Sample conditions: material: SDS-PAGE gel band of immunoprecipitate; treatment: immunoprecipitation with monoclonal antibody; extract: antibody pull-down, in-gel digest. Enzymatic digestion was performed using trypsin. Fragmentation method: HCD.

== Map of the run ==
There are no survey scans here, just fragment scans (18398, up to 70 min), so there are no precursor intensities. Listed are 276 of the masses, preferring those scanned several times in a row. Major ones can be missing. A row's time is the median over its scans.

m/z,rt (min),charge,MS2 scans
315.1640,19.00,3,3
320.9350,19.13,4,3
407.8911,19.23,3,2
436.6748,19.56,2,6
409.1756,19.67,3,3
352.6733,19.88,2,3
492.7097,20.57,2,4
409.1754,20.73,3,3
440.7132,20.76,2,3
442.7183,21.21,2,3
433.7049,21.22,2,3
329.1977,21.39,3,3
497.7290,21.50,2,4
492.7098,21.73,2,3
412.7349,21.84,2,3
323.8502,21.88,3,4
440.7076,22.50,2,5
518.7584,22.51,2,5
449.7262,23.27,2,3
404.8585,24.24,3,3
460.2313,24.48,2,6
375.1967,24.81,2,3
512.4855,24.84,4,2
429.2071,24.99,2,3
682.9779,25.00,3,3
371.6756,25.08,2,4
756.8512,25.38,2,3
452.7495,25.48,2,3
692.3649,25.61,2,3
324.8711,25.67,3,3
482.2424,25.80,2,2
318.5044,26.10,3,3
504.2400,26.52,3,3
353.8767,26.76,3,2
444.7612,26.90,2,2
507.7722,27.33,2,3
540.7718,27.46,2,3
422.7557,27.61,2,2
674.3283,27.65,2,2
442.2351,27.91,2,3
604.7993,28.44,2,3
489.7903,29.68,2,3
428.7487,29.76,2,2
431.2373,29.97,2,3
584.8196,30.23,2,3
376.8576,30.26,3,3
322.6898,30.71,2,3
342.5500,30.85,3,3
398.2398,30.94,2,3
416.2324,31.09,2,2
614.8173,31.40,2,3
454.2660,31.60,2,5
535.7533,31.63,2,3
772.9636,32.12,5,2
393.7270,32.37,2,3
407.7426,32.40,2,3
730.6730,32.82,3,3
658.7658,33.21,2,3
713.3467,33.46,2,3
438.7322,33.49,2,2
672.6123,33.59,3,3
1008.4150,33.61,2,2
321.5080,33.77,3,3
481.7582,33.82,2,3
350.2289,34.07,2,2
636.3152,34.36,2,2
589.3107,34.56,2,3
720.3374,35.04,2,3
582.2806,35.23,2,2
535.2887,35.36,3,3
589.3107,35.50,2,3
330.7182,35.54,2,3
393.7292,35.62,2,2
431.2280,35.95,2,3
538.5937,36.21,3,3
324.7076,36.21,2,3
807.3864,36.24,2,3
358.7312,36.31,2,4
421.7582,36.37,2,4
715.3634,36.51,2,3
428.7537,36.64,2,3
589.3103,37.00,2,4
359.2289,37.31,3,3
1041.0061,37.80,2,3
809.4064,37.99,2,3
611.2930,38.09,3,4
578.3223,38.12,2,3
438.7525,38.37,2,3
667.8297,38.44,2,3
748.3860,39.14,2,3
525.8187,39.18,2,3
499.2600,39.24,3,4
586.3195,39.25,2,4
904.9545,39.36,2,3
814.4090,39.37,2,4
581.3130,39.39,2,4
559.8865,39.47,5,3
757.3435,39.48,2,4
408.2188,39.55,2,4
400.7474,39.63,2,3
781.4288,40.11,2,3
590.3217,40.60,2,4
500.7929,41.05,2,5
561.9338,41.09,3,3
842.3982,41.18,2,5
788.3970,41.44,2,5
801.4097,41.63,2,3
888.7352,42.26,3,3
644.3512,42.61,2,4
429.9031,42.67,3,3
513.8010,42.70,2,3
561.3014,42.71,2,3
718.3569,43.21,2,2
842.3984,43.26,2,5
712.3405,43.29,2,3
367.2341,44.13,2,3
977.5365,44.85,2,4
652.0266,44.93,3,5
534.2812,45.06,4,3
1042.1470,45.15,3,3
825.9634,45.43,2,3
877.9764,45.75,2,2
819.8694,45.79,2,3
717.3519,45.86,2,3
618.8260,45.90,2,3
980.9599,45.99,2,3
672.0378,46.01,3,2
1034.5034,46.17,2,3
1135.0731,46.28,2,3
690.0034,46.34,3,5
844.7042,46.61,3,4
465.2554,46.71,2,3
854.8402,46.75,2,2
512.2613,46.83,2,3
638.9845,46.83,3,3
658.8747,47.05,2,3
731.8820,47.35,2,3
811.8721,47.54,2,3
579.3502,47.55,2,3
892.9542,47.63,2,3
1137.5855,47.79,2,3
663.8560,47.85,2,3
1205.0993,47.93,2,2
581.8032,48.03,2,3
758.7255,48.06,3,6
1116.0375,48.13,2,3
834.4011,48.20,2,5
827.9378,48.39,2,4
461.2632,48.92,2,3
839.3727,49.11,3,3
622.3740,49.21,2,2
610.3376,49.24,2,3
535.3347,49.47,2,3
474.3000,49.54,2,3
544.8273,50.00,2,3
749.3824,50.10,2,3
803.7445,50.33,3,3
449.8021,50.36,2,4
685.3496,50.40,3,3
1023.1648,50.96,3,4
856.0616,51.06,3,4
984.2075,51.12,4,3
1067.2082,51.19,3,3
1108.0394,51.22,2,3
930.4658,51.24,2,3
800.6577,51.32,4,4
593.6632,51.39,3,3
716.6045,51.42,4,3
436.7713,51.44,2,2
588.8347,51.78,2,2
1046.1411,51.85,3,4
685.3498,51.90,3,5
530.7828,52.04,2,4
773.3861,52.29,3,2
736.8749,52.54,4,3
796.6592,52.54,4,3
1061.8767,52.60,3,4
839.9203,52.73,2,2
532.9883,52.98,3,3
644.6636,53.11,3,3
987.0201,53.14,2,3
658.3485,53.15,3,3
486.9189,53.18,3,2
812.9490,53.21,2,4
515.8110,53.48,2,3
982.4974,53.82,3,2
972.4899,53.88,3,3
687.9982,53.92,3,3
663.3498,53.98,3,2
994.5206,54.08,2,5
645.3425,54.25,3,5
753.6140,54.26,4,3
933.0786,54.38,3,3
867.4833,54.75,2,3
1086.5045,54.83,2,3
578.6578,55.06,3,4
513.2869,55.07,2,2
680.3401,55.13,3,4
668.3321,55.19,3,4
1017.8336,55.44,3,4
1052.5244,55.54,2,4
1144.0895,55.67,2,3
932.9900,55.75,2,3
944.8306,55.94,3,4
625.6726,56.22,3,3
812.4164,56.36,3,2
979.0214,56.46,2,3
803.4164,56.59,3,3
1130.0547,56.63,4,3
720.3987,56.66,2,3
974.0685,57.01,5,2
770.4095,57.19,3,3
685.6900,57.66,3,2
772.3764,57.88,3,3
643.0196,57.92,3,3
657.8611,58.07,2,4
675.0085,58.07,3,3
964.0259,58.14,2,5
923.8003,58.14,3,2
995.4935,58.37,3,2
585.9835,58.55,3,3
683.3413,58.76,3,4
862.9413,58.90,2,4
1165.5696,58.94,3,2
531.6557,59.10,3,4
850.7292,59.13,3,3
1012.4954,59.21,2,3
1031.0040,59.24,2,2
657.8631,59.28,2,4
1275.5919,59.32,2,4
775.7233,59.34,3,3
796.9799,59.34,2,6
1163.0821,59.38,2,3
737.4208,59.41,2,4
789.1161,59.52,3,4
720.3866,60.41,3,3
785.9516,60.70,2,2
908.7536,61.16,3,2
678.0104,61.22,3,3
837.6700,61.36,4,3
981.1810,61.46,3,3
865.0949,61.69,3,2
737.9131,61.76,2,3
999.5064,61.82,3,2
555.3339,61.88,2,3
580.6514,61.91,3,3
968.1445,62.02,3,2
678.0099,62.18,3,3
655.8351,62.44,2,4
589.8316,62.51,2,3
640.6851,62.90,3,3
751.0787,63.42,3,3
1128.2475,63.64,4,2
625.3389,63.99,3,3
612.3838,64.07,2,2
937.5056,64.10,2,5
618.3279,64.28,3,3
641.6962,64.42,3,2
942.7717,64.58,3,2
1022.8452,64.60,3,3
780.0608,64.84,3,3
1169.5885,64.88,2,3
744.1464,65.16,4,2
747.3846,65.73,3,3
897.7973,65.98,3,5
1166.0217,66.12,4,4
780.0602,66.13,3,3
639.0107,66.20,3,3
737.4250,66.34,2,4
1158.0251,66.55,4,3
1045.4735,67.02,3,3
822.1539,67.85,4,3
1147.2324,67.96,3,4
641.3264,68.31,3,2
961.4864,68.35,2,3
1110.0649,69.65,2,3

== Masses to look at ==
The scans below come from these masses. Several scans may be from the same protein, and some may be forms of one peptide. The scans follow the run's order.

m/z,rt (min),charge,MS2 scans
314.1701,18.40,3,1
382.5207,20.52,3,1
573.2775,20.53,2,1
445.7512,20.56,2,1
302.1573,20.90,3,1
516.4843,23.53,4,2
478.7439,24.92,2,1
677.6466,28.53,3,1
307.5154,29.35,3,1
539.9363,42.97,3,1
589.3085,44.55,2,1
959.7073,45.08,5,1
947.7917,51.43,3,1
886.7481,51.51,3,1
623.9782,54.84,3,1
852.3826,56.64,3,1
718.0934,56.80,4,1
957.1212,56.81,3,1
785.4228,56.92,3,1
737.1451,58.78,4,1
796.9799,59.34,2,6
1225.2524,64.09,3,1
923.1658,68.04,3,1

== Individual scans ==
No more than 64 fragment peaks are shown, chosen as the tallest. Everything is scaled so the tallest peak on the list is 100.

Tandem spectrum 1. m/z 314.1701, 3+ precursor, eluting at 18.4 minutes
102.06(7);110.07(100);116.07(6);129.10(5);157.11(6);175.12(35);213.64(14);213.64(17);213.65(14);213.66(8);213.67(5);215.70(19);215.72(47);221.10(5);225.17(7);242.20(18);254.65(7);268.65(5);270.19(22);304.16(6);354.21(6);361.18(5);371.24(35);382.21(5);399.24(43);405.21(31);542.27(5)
Proposed peptides:
  RLEHTER, probability 0.99
Source protein: Ribonucleoprotein PTB-binding 1 (RAVER1, Q8IY67, Homo sapiens)
Explained peaks:
  102.06 immonium E
  110.07 immonium H
  157.11 y1-H2O
  175.12 y1
  242.20 a2
  268.65 b4(2+)
  270.19 b2
  304.16 y2
  371.24 a3
  382.21 b3-NH3
  399.24 b3
  405.21 y3
  542.27 y4

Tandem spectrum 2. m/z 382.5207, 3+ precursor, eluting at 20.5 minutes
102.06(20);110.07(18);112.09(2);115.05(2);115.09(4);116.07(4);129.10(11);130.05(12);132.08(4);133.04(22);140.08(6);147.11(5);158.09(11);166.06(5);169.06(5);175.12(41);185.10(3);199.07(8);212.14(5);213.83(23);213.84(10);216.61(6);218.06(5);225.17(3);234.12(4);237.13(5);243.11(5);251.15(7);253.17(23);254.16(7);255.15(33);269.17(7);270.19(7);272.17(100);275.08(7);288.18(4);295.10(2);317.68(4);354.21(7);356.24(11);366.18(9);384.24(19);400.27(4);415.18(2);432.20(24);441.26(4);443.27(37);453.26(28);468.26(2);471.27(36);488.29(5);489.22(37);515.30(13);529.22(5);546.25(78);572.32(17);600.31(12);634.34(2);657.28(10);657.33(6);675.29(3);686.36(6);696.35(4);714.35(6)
Proposed peptides:
  IRGGSEGGC[+57.0215]PR, probability 0.99
Source protein: Stromal cell-derived factor 2-like protein 1 (SDF2L1, Q9HCN8, Homo sapiens)
Explained peaks:
  102.06 immonium E
  112.09 immonium R-NH3
  115.05 internal GG
  133.04 immonium C(cam)
  158.09 y1-NH3
  175.12 y1
  216.61 y3(2+)
  218.06 internal GC[+57.0215]
  253.17 b2-NH3
  254.16 y2-H2O
  255.15 y2-NH3
  270.19 b2
  272.17 y2
  275.08 internal GGC[+57.0215]
  356.24 a4
  384.24 b4
  415.18 y3-NH3
  432.20 y3
  443.27 a5
  453.26 b5-H2O
  471.27 b5
  489.22 y4
  529.22 y5-NH3
  546.25 y5
  572.32 a6
  600.31 b6
  657.28 y6-H2O
  657.33 b7
  675.29 y6
  686.36 a8
  696.35 b8-H2O
  714.35 b8

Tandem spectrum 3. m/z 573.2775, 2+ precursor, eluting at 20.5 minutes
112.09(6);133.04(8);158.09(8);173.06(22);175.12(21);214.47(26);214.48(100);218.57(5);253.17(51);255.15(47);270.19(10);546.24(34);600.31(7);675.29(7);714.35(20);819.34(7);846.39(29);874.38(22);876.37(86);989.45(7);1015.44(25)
The same neutral mass as scan 2, in a different charge state and at about the same time. Recurring here: that scan's b2, b6, b8, y1, y5 and y6.
Proposed peptides:
  IRGGSEGGC[+57.0215]PR, probability 0.99
Source protein: Stromal cell-derived factor 2-like protein 1 (SDF2L1, Q9HCN8, Homo sapiens)
Explained peaks:
  112.09 immonium R-NH3
  133.04 immonium C(cam)
  158.09 y1-NH3
  175.12 y1
  253.17 b2-NH3
  255.15 y2-NH3
  270.19 b2
  546.24 y5
  600.31 b6
  675.29 y6
  714.35 b8
  819.34 y8
  846.39 a9
  874.38 b9
  876.37 y9
  1015.44 y10-NH3

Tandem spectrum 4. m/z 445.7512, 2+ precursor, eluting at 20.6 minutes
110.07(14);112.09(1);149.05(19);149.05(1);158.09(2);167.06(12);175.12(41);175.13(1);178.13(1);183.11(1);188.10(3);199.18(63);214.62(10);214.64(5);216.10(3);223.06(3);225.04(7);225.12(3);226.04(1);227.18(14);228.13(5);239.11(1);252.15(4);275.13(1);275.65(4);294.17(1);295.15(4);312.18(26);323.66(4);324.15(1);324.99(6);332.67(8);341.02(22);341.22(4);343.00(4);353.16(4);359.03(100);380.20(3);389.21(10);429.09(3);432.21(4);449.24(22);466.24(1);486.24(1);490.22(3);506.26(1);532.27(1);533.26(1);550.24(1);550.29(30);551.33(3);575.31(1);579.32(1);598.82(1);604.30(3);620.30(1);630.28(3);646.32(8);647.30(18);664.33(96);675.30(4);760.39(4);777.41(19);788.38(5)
Proposed peptides:
  LLNTHHR, probability 0.99
Source protein: Stromal cell-derived factor 2-like protein 1 (SDF2L1, Q9HCN8, Homo sapiens)
Explained peaks:
  110.07 immonium H
  112.09 immonium R-NH3
  158.09 y1-NH3
  175.12 y1
  188.10 internal NT-CO
  199.18 a2
  216.10 internal NT
  227.18 b2
  228.13 internal LN
  239.11 internal TH
  275.13 internal HH
  275.65 y4(2+)
  294.17 y2-H2O
  295.15 y2-NH3
  312.18 y2
  323.66 y5-H2O(2+)
  324.15 y5-NH3(2+)
  332.67 y5(2+)
  341.22 b3
  353.16 internal NTH
  380.20 y6-H2O(2+)
  389.21 y6(2+)
  432.21 y3-NH3
  449.24 y3
  466.24 internal LNTH
  490.22 internal NTHH
  532.27 y4-H2O
  533.26 y4-NH3
  550.29 y4
  551.33 a5
  579.32 b5
  646.32 y5-H2O
  647.30 y5-NH3
  664.33 y5
  760.39 y6-NH3
  777.41 y6

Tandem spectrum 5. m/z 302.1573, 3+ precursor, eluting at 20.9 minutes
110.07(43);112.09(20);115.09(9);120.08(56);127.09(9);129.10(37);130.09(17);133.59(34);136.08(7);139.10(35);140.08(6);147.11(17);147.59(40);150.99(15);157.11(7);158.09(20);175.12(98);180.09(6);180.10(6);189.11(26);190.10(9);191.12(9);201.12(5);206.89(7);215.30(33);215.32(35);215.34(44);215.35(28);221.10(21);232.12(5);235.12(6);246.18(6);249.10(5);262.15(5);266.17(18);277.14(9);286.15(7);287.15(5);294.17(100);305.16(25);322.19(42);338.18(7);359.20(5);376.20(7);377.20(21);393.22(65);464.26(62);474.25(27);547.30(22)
Proposed peptides:
  RHM[+15.9949]AAFR, probability 0.99
Source protein: Protein SCO2 homolog, mitochondrial (SCO2, O43819, Homo sapiens)
Explained peaks:
  110.07 immonium H
  112.09 immonium R-NH3
  120.08 immonium F
  147.59 b2(2+)
  157.11 y1-H2O
  158.09 y1-NH3
  175.12 y1
  221.10 b3(2+)
  266.17 a2
  277.14 b2-NH3
  294.17 b2
  305.16 y2-NH3
  322.19 y2
  376.20 y3-NH3
  377.20 b3-CH4SO
  393.22 y3
  464.26 y4
  547.30 y5-CH4SO

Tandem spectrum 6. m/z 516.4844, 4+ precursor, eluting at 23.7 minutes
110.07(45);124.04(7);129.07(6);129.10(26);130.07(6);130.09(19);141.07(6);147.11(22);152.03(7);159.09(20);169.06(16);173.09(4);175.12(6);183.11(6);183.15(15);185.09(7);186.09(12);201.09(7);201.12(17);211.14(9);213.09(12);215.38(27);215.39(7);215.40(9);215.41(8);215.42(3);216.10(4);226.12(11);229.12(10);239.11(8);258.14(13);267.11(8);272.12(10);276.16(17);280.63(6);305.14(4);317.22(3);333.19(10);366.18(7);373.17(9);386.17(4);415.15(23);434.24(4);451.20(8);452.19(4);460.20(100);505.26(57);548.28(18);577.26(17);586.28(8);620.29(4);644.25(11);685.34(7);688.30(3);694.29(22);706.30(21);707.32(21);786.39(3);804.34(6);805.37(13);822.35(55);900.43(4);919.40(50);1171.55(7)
Proposed peptides:
  GQHEVHGM[+15.9949]P[+15.9949]SANTHNTWK, probability 0.70
  something else, probability 0.30
Source protein: Stromal cell-derived factor 2-like protein 1 (SDF2L1, Q9HCN8, Homo sapiens), if the peptide is right
Explained peaks:
  110.07 immonium H
  129.10 y1-H2O
  130.09 y1-NH3
  147.11 y1
  159.09 immonium W
  169.06 b2-NH3
  186.09 b2
  229.12 y5(3+)
  272.12 internal P[+15.9949]SA
  305.14 b3-H2O
  333.19 y2
  366.18 internal HEV
  373.17 b7(2+)
  386.17 internal P[+15.9949]SAN
  434.24 y3
  452.19 b4
  548.28 y4
  586.28 y10(2+)
  685.34 y5
  786.39 y6
  900.43 y7
  1171.55 y10

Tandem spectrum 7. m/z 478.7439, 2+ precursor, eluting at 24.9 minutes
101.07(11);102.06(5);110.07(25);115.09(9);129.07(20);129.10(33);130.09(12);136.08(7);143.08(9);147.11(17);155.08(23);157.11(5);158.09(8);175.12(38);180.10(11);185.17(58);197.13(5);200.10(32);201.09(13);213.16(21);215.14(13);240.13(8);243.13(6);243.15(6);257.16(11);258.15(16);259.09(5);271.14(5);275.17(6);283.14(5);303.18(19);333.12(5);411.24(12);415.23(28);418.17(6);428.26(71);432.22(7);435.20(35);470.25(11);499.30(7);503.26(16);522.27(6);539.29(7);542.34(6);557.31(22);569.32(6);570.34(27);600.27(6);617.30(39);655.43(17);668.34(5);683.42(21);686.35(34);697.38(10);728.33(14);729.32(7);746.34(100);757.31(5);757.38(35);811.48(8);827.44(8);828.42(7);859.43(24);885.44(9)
Proposed peptides:
  AGAAEEPGVR, probability 0.99
Source protein: Phospholipid transfer protein C2CD2L (C2CD2L, O14523, Homo sapiens)
Explained peaks:
  101.07 a2
  102.06 immonium E
  129.07 b2
  157.11 y1-H2O
  158.09 y1-NH3
  175.12 y1
  200.10 b3
  243.15 a4
  257.16 y2-NH3
  271.14 b4
  411.24 y4-NH3
  428.26 y4
  539.29 y5-H2O
  557.31 y5
  668.34 y6-H2O
  686.35 y6
  757.38 y7
  828.42 y8
  885.44 y9

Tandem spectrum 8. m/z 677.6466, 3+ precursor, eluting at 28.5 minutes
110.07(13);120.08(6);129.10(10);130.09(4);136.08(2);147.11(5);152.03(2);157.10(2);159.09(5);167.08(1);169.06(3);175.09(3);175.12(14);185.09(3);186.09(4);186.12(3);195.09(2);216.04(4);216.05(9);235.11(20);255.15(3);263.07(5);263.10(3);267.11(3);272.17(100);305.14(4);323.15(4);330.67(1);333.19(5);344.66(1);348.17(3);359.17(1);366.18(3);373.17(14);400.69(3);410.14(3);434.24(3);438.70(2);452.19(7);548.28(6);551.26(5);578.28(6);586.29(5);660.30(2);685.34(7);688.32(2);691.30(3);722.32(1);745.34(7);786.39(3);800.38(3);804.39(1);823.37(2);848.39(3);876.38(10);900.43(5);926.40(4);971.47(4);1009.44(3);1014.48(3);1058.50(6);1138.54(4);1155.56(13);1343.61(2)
Proposed peptides:
  GQHEVHGMPSANTHNTWK, probability 0.99
Source protein: Stromal cell-derived factor 2-like protein 1 (SDF2L1, Q9HCN8, Homo sapiens)
Explained peaks:
  110.07 immonium H
  129.10 y1-H2O
  130.09 y1-NH3
  147.11 y1
  159.09 immonium W
  169.06 b2-NH3
  186.09 b2
  305.14 b3-H2O
  323.15 b3
  333.19 y2
  344.66 b6(2+)
  348.17 internal HEV-H2O
  366.18 internal HEV
  373.17 b7(2+)
  434.24 y3
  438.70 b8(2+)
  452.19 b4
  548.28 y4
  551.26 b5
  578.28 y10(2+)
  685.34 y5
  688.32 b6
  745.34 b7
  786.39 y6
  848.39 a8
  876.38 b8
  900.43 y7
  971.47 y8
  1058.50 y9
  1138.54 y10-NH3
  1155.56 y10
  1343.61 y12

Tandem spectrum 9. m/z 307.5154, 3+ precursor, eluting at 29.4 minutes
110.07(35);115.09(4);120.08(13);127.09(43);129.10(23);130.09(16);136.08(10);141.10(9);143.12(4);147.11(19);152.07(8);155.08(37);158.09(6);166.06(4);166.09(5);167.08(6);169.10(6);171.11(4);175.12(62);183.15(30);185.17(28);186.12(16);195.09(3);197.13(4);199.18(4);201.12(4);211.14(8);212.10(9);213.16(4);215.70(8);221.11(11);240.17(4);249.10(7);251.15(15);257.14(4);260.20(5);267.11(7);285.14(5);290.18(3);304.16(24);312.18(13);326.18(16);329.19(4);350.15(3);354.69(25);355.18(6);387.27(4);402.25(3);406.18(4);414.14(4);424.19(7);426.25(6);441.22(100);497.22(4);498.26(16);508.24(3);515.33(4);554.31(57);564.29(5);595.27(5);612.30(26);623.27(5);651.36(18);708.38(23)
Proposed peptides:
  VLGPIHER, probability 0.99
Source protein: UDP-N-acetylglucosamine--dolichyl-phosphate N-acetylglucosaminephosphotransferase (DPAGT1, Q9H3H5, Homo sapiens)
Explained peaks:
  110.07 immonium H
  127.09 internal GP-CO
  143.12 internal LG-CO
  155.08 internal GP
  158.09 y1-NH3
  171.11 internal LG
  175.12 y1
  183.15 internal PI-CO
  185.17 a2
  211.14 internal PI
  213.16 b2
  221.11 y3(2+)
  249.10 internal HE-H2O
  251.15 internal IH
  267.11 internal HE
  304.16 y2
  326.18 y5(2+)
  354.69 y6(2+)
  424.19 y3-NH3
  441.22 y3
  554.31 y4
  651.36 y5
  708.38 y6

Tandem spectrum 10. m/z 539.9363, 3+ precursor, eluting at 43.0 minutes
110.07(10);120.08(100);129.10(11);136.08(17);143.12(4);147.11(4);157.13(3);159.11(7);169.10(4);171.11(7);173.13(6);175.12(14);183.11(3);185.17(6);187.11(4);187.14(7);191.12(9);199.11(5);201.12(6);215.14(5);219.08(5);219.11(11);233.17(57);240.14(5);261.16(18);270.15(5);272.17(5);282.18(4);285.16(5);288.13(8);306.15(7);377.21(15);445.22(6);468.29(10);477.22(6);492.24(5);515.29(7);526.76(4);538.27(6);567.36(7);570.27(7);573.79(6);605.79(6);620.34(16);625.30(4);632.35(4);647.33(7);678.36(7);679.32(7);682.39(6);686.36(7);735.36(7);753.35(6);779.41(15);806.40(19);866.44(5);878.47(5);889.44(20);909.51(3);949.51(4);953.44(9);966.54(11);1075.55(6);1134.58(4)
Proposed peptides:
  FLFASVM[+15.9949]ADKDTTR, probability 0.99
Source protein: Sortilin (SORT1, Q99523, Homo sapiens)
Explained peaks:
  120.08 immonium F
  159.11 internal SV-CO
  169.10 internal SV-H2O
  175.12 y1
  187.11 internal SV
  191.12 internal FA-CO
  219.08 internal M[+15.9949]A
  219.11 internal FA
  233.17 a2
  261.16 b2
  288.13 internal FAS-H2O
  306.15 internal FAS
  377.21 y3
  445.22 y8-CH4SO(2+)
  477.22 y8(2+)
  492.24 y4
  526.76 y9(2+)
  538.27 y10-CH4SO(2+)
  570.27 y10(2+)
  573.79 y11-CH4SO(2+)
  605.79 y11(2+)
  620.34 y5
  647.33 y12-CH4SO(2+)
  679.32 y12(2+)
  735.36 y6
  806.40 y7
  889.44 y8-CH4SO
  953.44 y8

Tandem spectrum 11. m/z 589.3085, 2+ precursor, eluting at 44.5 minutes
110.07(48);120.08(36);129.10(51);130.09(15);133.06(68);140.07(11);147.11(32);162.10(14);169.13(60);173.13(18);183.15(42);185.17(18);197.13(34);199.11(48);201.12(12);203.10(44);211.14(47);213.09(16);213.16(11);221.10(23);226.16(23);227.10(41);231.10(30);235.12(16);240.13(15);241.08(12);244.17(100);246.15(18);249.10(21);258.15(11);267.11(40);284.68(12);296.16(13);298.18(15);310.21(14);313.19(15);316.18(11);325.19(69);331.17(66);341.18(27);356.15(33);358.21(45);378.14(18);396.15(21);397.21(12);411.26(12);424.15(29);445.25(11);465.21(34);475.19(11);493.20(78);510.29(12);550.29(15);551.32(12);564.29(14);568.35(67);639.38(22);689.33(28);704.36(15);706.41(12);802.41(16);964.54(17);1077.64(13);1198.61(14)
Proposed peptides: no confident match

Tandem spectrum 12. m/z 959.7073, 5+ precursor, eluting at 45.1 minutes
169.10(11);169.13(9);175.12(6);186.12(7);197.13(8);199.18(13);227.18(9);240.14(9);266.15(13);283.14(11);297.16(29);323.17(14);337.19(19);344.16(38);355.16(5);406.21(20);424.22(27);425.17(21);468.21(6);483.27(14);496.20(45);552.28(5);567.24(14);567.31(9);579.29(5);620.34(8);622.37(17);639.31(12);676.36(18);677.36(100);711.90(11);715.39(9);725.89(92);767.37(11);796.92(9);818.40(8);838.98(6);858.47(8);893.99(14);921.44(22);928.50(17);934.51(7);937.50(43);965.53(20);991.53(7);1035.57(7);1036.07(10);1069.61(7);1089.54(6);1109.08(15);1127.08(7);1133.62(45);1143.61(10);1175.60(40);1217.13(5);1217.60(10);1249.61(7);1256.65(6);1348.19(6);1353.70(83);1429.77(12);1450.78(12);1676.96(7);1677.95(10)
Proposed peptides: no confident match

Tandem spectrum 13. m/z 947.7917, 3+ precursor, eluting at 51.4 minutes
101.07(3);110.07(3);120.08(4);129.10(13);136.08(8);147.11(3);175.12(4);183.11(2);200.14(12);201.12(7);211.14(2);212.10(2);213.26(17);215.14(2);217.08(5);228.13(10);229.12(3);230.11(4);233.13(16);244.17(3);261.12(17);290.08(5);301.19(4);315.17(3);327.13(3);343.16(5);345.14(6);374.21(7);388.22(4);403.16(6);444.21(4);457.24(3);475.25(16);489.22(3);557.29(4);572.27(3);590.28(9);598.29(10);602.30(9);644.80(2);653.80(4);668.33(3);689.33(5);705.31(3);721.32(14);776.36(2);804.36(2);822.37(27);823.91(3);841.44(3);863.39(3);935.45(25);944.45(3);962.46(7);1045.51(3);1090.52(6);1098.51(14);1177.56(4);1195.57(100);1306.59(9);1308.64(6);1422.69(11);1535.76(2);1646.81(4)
Proposed peptides:
  AKC[+57.0215]ELSSSVQTDINLPYLTMDSSGPK, probability 0.99
Source protein: Stress-70 protein, mitochondrial (HSPA9, P38646, Homo sapiens)
Explained peaks:
  101.07 immonium Q
  129.10 y1-H2O
  136.08 immonium Y
  147.11 y1
  183.11 b2-NH3
  200.14 b2
  201.12 internal LS
  211.14 internal LP
  212.10 internal QT-H2O
  215.14 internal LT
  217.08 internal TD
  228.13 internal VQ
  229.12 internal DI
  230.11 internal QT
  233.13 internal PY-CO
  244.17 y2
  261.12 internal PY
  290.08 internal C[+57.0215]E
  301.19 y3
  315.17 internal SVQ
  327.13 internal QTD-H2O
  343.16 internal DIN
  345.14 internal QTD
  374.21 internal LPY
  388.22 y4
  403.16 internal C[+57.0215]EL
  444.21 internal VQTD
  457.24 y5-H2O
  475.25 y5
  489.22 b4
  572.27 y6-H2O
  590.28 y6
  598.29 y11(2+)
  602.30 b5
  644.80 b12-H2O(2+)
  653.80 b12(2+)
  689.33 b6
  721.32 y7
  776.36 b7
  804.36 y8-H2O
  822.37 y8
  823.91 b15(2+)
  863.39 b8
  935.45 y9
  944.45 b9-H2O
  962.46 b9
  1090.52 b10
  1098.51 y10
  1177.56 y11-H2O
  1195.57 y11
  1306.59 b12
  1308.64 y12
  1422.69 y13
  1646.81 b15

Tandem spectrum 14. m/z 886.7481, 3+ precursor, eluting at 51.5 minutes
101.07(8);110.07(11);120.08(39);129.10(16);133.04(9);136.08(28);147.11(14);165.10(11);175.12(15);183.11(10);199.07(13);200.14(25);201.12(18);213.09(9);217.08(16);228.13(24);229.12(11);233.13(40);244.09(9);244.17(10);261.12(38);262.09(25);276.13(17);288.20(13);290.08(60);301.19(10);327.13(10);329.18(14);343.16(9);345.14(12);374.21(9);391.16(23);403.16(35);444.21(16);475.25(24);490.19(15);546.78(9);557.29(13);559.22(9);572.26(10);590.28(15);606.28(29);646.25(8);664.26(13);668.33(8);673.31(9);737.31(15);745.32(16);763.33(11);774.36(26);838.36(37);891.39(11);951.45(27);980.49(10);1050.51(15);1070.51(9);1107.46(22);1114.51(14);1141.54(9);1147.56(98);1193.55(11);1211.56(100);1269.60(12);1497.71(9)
Compared with scan 13, the neutral mass is about 183.13 Da lighter. The peaks in common include that scan's y1, y2, y3, y5 and y6.
Proposed peptides:
  C[+57.0215]ELSSSVQTDINLPYLTM[+15.9949]DSSGPK, probability 0.99
Source protein: Stress-70 protein, mitochondrial (HSPA9, P38646, Homo sapiens)
Explained peaks:
  101.07 immonium Q
  129.10 y1-H2O
  133.04 a1
  136.08 immonium Y
  147.11 y1
  183.11 internal LS-H2O
  199.07 internal TD-H2O
  200.14 internal VQ-CO
  201.12 internal LS
  217.08 internal TD
  228.13 internal VQ
  229.12 internal DI
  233.13 internal PY-CO
  244.17 y2
  261.12 internal PY
  262.09 a2
  290.08 b2
  301.19 y3
  327.13 internal QTD-H2O
  329.18 internal VQT
  343.16 internal DIN
  345.14 internal QTD
  374.21 internal LPY
  403.16 b3
  444.21 internal VQTD
  475.25 y5
  490.19 b4
  559.22 b5-H2O
  572.26 y6-H2O
  590.28 y6
  606.28 y11(2+)
  646.25 b6-H2O
  664.26 b6
  673.31 y7-CH4SO
  737.31 y7
  745.32 b7-H2O
  763.33 b7
  774.36 y8-CH4SO
  838.36 y8
  891.39 b8
  951.45 y9
  1050.51 y10-CH4SO
  1107.46 b10
  1114.51 y10
  1147.56 y11-CH4SO
  1193.55 y11-H2O
  1211.56 y11

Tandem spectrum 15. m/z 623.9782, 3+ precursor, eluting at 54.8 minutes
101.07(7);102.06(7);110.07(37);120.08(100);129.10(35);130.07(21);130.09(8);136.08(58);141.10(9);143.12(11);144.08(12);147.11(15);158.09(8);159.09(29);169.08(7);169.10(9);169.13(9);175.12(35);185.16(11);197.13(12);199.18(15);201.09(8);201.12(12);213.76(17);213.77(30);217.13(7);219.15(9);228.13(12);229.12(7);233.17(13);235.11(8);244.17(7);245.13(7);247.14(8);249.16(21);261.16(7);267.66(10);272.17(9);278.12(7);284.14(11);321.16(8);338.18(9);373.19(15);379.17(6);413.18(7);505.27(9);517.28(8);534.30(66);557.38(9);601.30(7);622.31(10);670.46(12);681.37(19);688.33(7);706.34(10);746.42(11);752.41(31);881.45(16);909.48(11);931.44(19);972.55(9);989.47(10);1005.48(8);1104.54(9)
Proposed peptides:
  KFDLN[+0.9840]SPWEAFPVYR, probability 0.90
Source protein: NADH dehydrogenase [ubiquinone] iron-sulfur protein 3, mitochondrial (NDUFS3, O75489, Homo sapiens)
Explained peaks:
  102.06 immonium E
  120.08 immonium F
  136.08 immonium Y
  158.09 y1-NH3
  159.09 immonium W
  169.13 internal PV-CO
  175.12 y1
  197.13 internal PV
  201.09 internal EA
  201.12 internal DL-CO
  217.13 internal FP-CO
  229.12 internal DL
  245.13 internal FP
  267.66 y4(2+)
  284.14 internal PW
  321.16 y2-NH3
  338.18 y2
  373.19 b3-H2O
  413.18 internal PWE
  517.28 y4-NH3
  534.30 y4
  601.30 b5-H2O
  681.37 y5
  688.33 b6-H2O
  706.34 b6
  752.41 y6
  881.45 y7
  989.47 b8

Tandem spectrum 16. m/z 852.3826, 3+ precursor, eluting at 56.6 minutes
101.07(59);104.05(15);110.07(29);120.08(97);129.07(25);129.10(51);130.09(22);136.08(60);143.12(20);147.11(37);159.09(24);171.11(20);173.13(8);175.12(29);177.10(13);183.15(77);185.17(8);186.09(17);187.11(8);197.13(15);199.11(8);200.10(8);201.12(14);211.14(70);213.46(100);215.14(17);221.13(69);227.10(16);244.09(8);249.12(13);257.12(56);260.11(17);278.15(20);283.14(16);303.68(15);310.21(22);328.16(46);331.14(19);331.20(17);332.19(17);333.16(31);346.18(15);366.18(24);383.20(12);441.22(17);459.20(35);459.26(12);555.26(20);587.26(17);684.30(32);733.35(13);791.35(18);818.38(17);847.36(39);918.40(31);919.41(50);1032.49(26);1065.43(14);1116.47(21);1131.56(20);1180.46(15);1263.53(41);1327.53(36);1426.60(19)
Proposed peptides:
  GAQAMQFGQPLVFDM[+15.9949]AYENYMK, probability 0.99
Source protein: tRNA methyltransferase 10 homolog C (TRMT10C, Q7L0Y3, Homo sapiens)
Explained peaks:
  101.07 a2
  104.05 immonium M
  120.08 immonium F
  129.07 b2
  129.10 y1-H2O
  130.09 y1-NH3
  136.08 immonium Y
  147.11 y1
  183.15 internal PL-CO
  186.09 internal GQ
  200.10 internal AQ
  211.14 internal PL
  244.09 internal EN
  257.12 b3
  260.11 internal MQ
  278.15 y2
  283.14 internal GQP
  310.21 internal PLV
  328.16 b4
  331.14 internal QAM
  333.16 internal QFG
  441.22 y3
  459.20 b5
  555.26 y4
  587.26 b6
  684.30 y5
  791.35 b8
  847.36 y6
  918.40 y7
  919.41 b9
  1065.43 y8
  1116.47 y9-CH4SO
  1180.46 y9
  1263.53 y10-CH4SO
  1327.53 y10
  1426.60 y11

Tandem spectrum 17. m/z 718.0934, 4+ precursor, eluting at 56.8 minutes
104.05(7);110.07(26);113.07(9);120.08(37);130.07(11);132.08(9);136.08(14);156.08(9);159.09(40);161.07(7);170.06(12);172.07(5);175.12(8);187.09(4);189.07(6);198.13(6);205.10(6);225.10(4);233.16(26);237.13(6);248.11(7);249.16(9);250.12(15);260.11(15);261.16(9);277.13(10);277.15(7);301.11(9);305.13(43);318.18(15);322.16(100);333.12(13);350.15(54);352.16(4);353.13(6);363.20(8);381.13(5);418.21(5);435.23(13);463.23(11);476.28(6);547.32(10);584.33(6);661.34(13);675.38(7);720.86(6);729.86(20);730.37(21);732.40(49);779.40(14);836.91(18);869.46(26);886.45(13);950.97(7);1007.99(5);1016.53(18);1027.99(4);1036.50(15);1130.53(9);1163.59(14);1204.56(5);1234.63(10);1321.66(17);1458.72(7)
Proposed peptides:
  WYLFGMGNEVDVH[+15.9949]AAFFHGQ[+0.9840]ALTNK, probability 0.98
Source protein: Ceruloplasmin (CP, P00450, Homo sapiens)
Explained peaks:
  104.05 immonium M
  110.07 immonium H
  120.08 immonium F
  136.08 immonium Y
  159.09 immonium W
  161.07 internal GM-CO
  172.07 internal GN
  189.07 internal GM
  205.10 internal FG
  225.10 internal H[+15.9949]A
  249.16 internal YL-CO
  261.16 y2
  277.15 internal YL
  301.11 internal GNE
  318.18 internal LFG
  322.16 a2
  350.15 b2
  435.23 y8(2+)
  463.23 b3
  675.38 y6
  720.86 y13-H2O(2+)
  729.86 y13(2+)
  730.37 y13(2+)+i
  732.40 y7
  779.40 y14(2+)
  836.91 y15(2+)
  869.46 y8
  886.45 y16(2+)
  950.97 y17(2+)
  1007.99 y18(2+)
  1016.53 y9
  1027.99 y19-NH3(2+)
  1036.50 y19(2+)
  1130.53 y21(2+)
  1163.59 y10
  1234.63 y11
  1458.72 y13

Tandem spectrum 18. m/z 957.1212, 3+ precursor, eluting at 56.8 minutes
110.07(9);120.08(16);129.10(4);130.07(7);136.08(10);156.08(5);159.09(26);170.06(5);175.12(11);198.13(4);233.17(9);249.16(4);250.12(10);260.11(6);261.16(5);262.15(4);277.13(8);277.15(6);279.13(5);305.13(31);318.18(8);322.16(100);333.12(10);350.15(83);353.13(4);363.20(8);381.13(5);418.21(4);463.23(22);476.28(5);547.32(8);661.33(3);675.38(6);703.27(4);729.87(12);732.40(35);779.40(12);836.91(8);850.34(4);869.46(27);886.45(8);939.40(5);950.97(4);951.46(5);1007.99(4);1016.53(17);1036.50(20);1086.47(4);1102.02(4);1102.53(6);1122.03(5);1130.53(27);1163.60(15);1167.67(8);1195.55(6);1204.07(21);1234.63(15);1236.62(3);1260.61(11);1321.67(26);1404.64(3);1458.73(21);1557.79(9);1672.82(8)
The same neutral mass as scan 17, in a different charge state and at about the same time. The peaks in common include scan 17's y13(2+), y14(2+), y15(2+), y16(2+), y17(2+), y18(2+), y19(2+) and y21(2+).
Proposed peptides:
  WYLFGMGNEVDVH[+15.9949]AAFFHGQ[+0.9840]ALTNK, probability 0.99
Source protein: Ceruloplasmin (CP, P00450, Homo sapiens)
Explained peaks:
  110.07 immonium H
  120.08 immonium F
  129.10 y1-H2O
  136.08 immonium Y
  159.09 immonium W
  261.16 y2
  318.18 internal LFG
  322.16 a2
  350.15 b2
  463.23 b3
  675.38 y6
  729.87 y13(2+)
  732.40 y7
  779.40 y14(2+)
  836.91 y15(2+)
  869.46 y8
  886.45 y16(2+)
  950.97 y17(2+)
  951.46 p-NH3(3+)
  1007.99 y18(2+)
  1016.53 y9
  1036.50 y19(2+)
  1102.02 y20(2+)
  1102.53 y20(2+)+i
  1122.03 y21-NH3(2+)
  1130.53 y21(2+)
  1163.60 y10
  1195.55 y22-NH3(2+)
  1204.07 y22(2+)
  1234.63 y11
  1260.61 y23(2+)
  1458.73 y13
  1557.79 y14
  1672.82 y15

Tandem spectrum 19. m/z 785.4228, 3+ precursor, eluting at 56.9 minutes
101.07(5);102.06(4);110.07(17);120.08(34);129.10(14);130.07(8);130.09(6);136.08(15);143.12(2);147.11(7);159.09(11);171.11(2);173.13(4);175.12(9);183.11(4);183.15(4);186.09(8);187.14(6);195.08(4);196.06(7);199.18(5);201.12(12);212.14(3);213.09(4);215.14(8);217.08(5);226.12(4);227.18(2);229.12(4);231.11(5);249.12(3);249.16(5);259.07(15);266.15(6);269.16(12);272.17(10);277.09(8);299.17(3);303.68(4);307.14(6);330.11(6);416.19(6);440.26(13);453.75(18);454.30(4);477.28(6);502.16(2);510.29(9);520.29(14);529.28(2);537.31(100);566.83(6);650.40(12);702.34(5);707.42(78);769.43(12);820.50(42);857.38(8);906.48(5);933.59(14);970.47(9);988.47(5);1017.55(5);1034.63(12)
Proposed peptides:
  EM[+15.9949]AGDNKLLGQFTLIGIPPAPR, probability 0.99
Source protein: Stress-70 protein, mitochondrial (HSPA9, P38646, Homo sapiens)
Explained peaks:
  101.07 immonium Q
  102.06 a1
  120.08 immonium F
  143.12 internal LG-CO
  171.11 internal LG
  175.12 y1
  186.09 internal GQ
  187.14 internal TL-CO
  199.18 internal LL-CO
  213.09 b2-CH4SO
  215.14 internal TL
  227.18 internal LL
  231.11 internal FT-H2O
  249.12 internal FT
  259.07 b2-H2O
  266.15 internal PPA
  269.16 y5(2+)
  272.17 y2
  277.09 b2
  299.17 internal LGQ
  330.11 b3-H2O
  440.26 y4
  502.16 b5-H2O
  520.29 y5-NH3
  537.31 y5
  650.40 y6
  702.34 b13-H2O(2+)
  707.42 y7
  820.50 y8
  857.38 b8-H2O
  933.59 y9
  970.47 b9-H2O
  988.47 b9
  1034.63 y10

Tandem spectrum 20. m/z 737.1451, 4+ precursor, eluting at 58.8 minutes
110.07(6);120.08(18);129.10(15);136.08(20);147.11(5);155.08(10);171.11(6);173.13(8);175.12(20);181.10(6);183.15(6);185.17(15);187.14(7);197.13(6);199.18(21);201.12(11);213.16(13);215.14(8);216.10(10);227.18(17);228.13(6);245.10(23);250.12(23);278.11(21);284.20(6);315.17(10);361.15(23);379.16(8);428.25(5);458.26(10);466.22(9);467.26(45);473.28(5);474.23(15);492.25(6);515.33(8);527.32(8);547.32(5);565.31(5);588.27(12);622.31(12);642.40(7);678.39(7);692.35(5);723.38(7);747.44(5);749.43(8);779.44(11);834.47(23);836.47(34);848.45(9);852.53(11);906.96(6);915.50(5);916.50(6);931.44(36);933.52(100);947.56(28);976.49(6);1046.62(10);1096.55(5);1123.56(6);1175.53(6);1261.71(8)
Proposed peptides:
  NYTLVTVFGNLHQAQLGGVPGTYQLVR, probability 0.90
Source protein: Nuclear pore complex protein Nup93 (NUP93, Q8N1F7, Homo sapiens)
Explained peaks:
  110.07 immonium H
  120.08 immonium F
  136.08 immonium Y
  155.08 internal PG
  171.11 internal LG
  173.13 internal VT-CO
  175.12 y1
  185.17 internal LV-CO
  187.14 internal TL-CO
  197.13 internal VP
  201.12 internal VT
  213.16 internal LV
  215.14 internal TL
  228.13 internal NL
  250.12 a2
  278.11 b2
  361.15 b3-H2O
  379.16 b3
  458.26 y8-H2O(2+)
  467.26 y8(2+)
  474.23 b4-H2O
  492.25 b4
  515.33 y4
  565.31 y11-NH3(2+)
  678.39 y5
  779.44 y6
  836.47 y7
  915.50 y8-H2O
  916.50 y8-NH3
  933.52 y8

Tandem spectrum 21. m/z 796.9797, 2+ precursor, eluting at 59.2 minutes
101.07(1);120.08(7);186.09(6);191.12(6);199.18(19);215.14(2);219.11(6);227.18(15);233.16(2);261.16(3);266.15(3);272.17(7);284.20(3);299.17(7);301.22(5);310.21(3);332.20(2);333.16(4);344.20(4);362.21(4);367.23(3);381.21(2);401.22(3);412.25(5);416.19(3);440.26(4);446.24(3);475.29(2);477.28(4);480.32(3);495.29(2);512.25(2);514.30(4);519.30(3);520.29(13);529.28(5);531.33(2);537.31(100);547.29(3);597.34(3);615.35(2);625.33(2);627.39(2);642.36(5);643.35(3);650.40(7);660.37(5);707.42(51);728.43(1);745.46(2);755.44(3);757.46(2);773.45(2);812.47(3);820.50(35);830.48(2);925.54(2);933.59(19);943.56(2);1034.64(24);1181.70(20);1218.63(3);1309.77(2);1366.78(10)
Against scan 19, this peptide measures about 761.30 Da lighter. Recurring here: that scan's y2, y4, y5, y6, y7, y8, y9 and y10. Moved by the same mass: scan 19's b9 to 227.18 (b2 here).
Proposed peptides:
  LLGQFTLIGIPPAPR, probability 0.99
Source protein: Stress-70 protein, mitochondrial (HSPA9, P38646, Homo sapiens)
Explained peaks:
  101.07 immonium Q
  120.08 immonium F
  186.09 internal GQ
  199.18 a2
  215.14 internal TL
  227.18 b2
  266.15 internal PPA
  272.17 y2
  284.20 b3
  299.17 internal LGQ
  333.16 internal GQF
  344.20 internal FTL-H2O
  362.21 internal FTL
  412.25 b4
  440.26 y4
  446.24 internal LGQF
  475.29 internal FTLI
  520.29 y5-NH3
  537.31 y5
  642.36 b6-H2O
  650.40 y6
  660.37 b6
  707.42 y7
  745.46 a7
  755.44 b7-H2O
  773.45 b7
  820.50 y8
  925.54 b9-H2O
  933.59 y9
  943.56 b9
  1034.64 y10
  1181.70 y11
  1309.77 y12
  1366.78 y13

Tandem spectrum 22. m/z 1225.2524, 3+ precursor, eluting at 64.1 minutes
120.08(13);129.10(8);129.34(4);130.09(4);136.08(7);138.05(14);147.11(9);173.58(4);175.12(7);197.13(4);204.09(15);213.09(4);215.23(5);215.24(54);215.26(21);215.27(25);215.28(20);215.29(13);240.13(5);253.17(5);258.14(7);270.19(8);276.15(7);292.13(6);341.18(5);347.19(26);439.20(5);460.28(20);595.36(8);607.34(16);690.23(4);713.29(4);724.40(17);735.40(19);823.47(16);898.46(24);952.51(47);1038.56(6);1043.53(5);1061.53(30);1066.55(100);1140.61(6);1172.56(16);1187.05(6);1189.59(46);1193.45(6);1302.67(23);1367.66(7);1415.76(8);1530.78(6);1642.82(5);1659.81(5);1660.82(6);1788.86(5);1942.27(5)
Proposed peptides:
  IRLPDEVENPGM[+15.9949]NSGM[+15.9949]LEEDLIQYYQFLAEK, probability 0.99
Source protein: Protein sel-1 homolog 1 (SEL1L, Q9UBV2, Homo sapiens)
Explained peaks:
  120.08 immonium F
  129.10 y1-H2O
  130.09 y1-NH3
  136.08 immonium Y
  147.11 y1
  213.09 internal PD
  253.17 b2-NH3
  258.14 y2-H2O
  270.19 b2
  276.15 y2
  292.13 internal QY
  347.19 y3
  439.20 internal YQF
  460.28 y4
  595.36 b5
  607.34 y5
  724.40 b6
  735.40 y6
  823.47 b7
  898.46 y7
  952.51 b8
  1038.56 a9
  1061.53 y8
  1066.55 b9
  1172.56 y9-NH3
  1189.59 y9
  1302.67 y10
  1367.66 b12
  1415.76 y11
  1530.78 y12
  1659.81 y13
  1660.82 y13+i
  1788.86 y14

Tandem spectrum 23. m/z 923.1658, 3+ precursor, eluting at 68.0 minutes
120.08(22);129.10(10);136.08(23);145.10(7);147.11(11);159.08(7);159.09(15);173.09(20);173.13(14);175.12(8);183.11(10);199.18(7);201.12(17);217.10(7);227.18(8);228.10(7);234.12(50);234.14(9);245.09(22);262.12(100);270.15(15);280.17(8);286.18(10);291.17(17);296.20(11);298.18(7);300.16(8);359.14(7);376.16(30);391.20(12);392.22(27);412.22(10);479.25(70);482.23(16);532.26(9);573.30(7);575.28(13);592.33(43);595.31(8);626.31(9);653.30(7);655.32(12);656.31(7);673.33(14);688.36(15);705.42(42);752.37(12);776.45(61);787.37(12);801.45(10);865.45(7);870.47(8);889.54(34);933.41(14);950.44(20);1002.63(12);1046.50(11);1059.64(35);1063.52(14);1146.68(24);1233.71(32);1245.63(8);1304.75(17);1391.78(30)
Proposed peptides:
  NFNPTVNYILSISASSGLIALLSTGSK, probability 0.99
Source protein: Translocon-associated protein subunit gamma (SSR3, Q9UNL2, Homo sapiens)
Explained peaks:
  120.08 immonium F
  129.10 y1-H2O
  136.08 immonium Y
  147.11 y1
  159.08 internal SA
  173.13 internal TV-CO
  183.11 internal TV-H2O
  199.18 internal IL-CO
  201.12 internal TV
  227.18 internal IL
  234.12 a2
  234.14 y2
  245.09 b2-NH3
  262.12 b2
  280.17 internal PTV-H2O
  291.17 y3
  298.18 internal PTV
  359.14 b3-NH3
  376.16 b3
  391.20 internal NYI
  392.22 y4
  412.22 internal NPTV
  479.25 y5
  575.28 internal PTVNY
  592.33 y6
  655.32 b6-H2O
  656.31 b6-NH3
  673.33 b6
  688.36 internal PTVNYI
  705.42 y7
  776.45 y8
  787.37 b7
  889.54 y9
  933.41 b8-NH3
  950.44 b8
  1002.63 y10
  1046.50 b9-NH3
  1059.64 y11
  1063.52 b9
  1146.68 y12
  1233.71 y13
  1245.63 b11-H2O
  1304.75 y14
  1391.78 y15

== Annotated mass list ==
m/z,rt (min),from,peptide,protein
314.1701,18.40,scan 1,RLEHTER,RAVER1
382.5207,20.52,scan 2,IRGGSEGGC[+57.0215]PR,SDF2L1
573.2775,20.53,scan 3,IRGGSEGGC[+57.0215]PR,SDF2L1
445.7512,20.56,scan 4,LLNTHHR,SDF2L1
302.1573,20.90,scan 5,RHM[+15.9949]AAFR,SCO2
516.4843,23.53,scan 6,GQHEVHGM[+15.9949]P[+15.9949]SANTHNTWK (uncertain),"SDF2L1, if the peptide is right"
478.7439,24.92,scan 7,AGAAEEPGVR,C2CD2L
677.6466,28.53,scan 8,GQHEVHGMPSANTHNTWK,SDF2L1
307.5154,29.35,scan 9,VLGPIHER,DPAGT1
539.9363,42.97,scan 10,FLFASVM[+15.9949]ADKDTTR,SORT1
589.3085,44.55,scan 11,unassigned,-
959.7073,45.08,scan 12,unassigned,-
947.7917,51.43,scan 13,AKC[+57.0215]ELSSSVQTDINLPYLTMDSSGPK,HSPA9
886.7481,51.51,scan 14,C[+57.0215]ELSSSVQTDINLPYLTM[+15.9949]DSSGPK,HSPA9
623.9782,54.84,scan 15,KFDLN[+0.9840]SPWEAFPVYR,NDUFS3
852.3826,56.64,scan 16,GAQAMQFGQPLVFDM[+15.9949]AYENYMK,TRMT10C
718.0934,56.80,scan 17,WYLFGMGNEVDVH[+15.9949]AAFFHGQ[+0.9840]ALTNK,CP
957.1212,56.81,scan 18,WYLFGMGNEVDVH[+15.9949]AAFFHGQ[+0.9840]ALTNK,CP
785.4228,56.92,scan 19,EM[+15.9949]AGDNKLLGQFTLIGIPPAPR,HSPA9
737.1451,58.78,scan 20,NYTLVTVFGNLHQAQLGGVPGTYQLVR,NUP93
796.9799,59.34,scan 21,LLGQFTLIGIPPAPR,HSPA9
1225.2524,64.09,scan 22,IRLPDEVENPGM[+15.9949]NSGM[+15.9949]LEEDLIQYYQFLAEK,SEL1L
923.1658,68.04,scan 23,NFNPTVNYILSISASSGLIALLSTGSK,SSR3

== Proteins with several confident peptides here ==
- Scans 2, 3, 4 and 8: 3 peptides of Stromal cell-derived factor 2-like protein 1 (SDF2L1, Q9HCN8, Homo sapiens). These scans cover residues 44-50, 84-94 and 184-201 of its 221 residues. Scan 6 may belong here too.
- Scans 13, 14, 19 and 21: 4 peptides of Stress-70 protein, mitochondrial (HSPA9, P38646, Homo sapiens). These scans cover residues 315-340 and 492-513 of its 679 residues.